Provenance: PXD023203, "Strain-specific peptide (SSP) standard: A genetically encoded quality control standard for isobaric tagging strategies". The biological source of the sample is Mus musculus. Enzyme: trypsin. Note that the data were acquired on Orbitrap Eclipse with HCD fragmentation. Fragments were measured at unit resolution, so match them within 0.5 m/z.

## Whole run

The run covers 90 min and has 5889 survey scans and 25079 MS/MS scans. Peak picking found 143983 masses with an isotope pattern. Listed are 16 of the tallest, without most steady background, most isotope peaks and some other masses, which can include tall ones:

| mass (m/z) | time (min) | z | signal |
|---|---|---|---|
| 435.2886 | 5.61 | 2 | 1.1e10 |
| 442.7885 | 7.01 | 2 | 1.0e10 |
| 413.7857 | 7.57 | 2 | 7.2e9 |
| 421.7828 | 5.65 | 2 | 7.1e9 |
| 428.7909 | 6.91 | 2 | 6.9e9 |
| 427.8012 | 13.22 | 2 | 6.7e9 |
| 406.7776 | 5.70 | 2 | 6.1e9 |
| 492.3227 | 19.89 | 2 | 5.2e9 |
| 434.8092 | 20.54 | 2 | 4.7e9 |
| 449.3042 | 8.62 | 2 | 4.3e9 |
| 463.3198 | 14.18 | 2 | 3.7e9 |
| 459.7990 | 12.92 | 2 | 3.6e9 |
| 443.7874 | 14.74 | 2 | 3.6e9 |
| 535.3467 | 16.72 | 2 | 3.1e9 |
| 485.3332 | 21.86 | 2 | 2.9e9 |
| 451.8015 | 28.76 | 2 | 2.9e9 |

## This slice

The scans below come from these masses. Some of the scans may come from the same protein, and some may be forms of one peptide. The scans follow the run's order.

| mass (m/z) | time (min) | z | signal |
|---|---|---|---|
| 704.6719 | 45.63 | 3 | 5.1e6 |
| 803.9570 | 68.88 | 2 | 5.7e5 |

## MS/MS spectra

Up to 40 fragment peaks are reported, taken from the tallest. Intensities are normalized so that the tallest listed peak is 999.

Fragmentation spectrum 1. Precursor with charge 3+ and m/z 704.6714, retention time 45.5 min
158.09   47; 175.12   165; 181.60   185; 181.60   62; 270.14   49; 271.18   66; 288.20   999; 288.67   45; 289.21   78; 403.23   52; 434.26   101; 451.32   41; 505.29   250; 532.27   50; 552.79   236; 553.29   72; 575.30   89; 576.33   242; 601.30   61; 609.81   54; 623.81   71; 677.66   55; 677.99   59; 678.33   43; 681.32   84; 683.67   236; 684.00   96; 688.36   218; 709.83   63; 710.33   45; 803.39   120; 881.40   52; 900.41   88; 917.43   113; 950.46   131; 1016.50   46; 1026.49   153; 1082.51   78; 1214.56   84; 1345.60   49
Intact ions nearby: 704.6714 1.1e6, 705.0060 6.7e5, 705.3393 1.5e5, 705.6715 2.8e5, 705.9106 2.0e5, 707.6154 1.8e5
Proposed sequence: [TMTpro]-GSGQGSSGGGGGGSRGSGGGGGGR via the M+1 peak
How sure: more likely than not, 75%
Lower-ranked matches: another sequence or form (less likely, 25%)
Source protein: ATP-dependent DNA/RNA helicase DHX36 (Dhx36, Q8VHK9), if the peptide is right
Peak annotations:
158.09   47 = y1-NH3; 175.12   165 = y1; 181.60   185 = b1++; 181.60   62 = unknown; 270.14   49 = unknown; 271.18   66 = y3-H2O; 288.20   999 = unknown; 288.67   45 = unknown; 289.21   78 = unknown; 403.23   52 = y5; 434.26   101 = unknown; 451.32   41 = unknown; 505.29   250 = unknown; 532.27   50 = unknown; 552.79   236 = unknown; 553.29   72 = unknown; 575.30   89 = unknown; 576.33   242 = unknown; 601.30   61 = unknown; 609.81   54 = unknown; 623.81   71 = y17++; 677.66   55 = unknown; 677.99   59 = unknown; 678.33   43 = unknown; 681.32   84 = unknown; 683.67   236 = unknown; 684.00   96 = unknown; 688.36   218 = unknown; 709.83   63 = unknown; 710.33   45 = unknown; 803.39   120 = y21++; 881.40   52 = unknown; 900.41   88 = unknown; 917.43   113 = unknown; 950.46   131 = unknown; 1016.50   46 = unknown; 1026.49   153 = unknown; 1082.51   78 = unknown; 1214.56   84 = unknown; 1345.60   49 = unknown

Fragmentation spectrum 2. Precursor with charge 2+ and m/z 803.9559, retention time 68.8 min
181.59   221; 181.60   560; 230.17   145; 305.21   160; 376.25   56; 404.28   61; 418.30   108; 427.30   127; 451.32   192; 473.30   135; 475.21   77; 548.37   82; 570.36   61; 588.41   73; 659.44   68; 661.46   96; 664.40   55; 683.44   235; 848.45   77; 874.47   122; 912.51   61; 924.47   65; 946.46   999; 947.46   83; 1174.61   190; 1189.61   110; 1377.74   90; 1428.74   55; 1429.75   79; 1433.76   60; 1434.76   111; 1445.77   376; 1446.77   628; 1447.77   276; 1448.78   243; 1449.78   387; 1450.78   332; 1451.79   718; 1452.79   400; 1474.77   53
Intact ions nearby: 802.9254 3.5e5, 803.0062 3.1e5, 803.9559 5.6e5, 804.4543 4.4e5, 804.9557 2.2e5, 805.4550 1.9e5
Proposed sequence: [TMTpro]-LALGRMLASFSH
How sure: less likely, 30%
Lower-ranked matches: another sequence or form (more likely than not, 70%)
Source protein: Olfactory receptor (Or13a20, Q8VGL8), if the peptide is right
Peak annotations:
181.59   221 = unknown; 181.60   560 = unknown; 230.17   145 = unknown; 305.21   160 = unknown; 376.25   56 = unknown; 404.28   61 = unknown; 418.30   108 = b1; 427.30   127 = unknown; 451.32   192 = unknown; 473.30   135 = unknown; 475.21   77 = y8++; 548.37   82 = y5; 570.36   61 = unknown; 588.41   73 = unknown; 659.44   68 = b4; 661.46   96 = y6; 664.40   55 = unknown; 683.44   235 = unknown; 848.45   77 = unknown; 874.47   122 = unknown; 912.51   61 = unknown; 924.47   65 = unknown; 946.46   999 = b6; 947.46   83 = b6 isotope; 1174.61   190 = unknown; 1189.61   110 = y11; 1377.74   90 = unknown; 1428.74   55 = unknown; 1429.75   79 = unknown; 1433.76   60 = b11-H2O; 1434.76   111 = b11-NH3; 1445.77   376 = unknown; 1446.77   628 = unknown; 1447.77   276 = unknown; 1448.78   243 = unknown; 1449.78   387 = unknown; 1450.78   332 = unknown; 1451.79   718 = b11; 1452.79   400 = b11 isotope; 1474.77   53 = unknown

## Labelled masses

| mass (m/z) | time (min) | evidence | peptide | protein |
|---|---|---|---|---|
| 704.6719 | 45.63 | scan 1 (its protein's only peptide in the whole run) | [TMTpro]-GSGQGSSGGGGGGSRGSGGGGGGR via the M+1 peak (uncertain) | Dhx36, if the peptide is right (rests on one peptide) |
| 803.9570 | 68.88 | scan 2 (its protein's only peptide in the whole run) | [TMTpro]-LALGRMLASFSH (only a guess) | Or13a20, if the peptide is right (rests on one peptide) |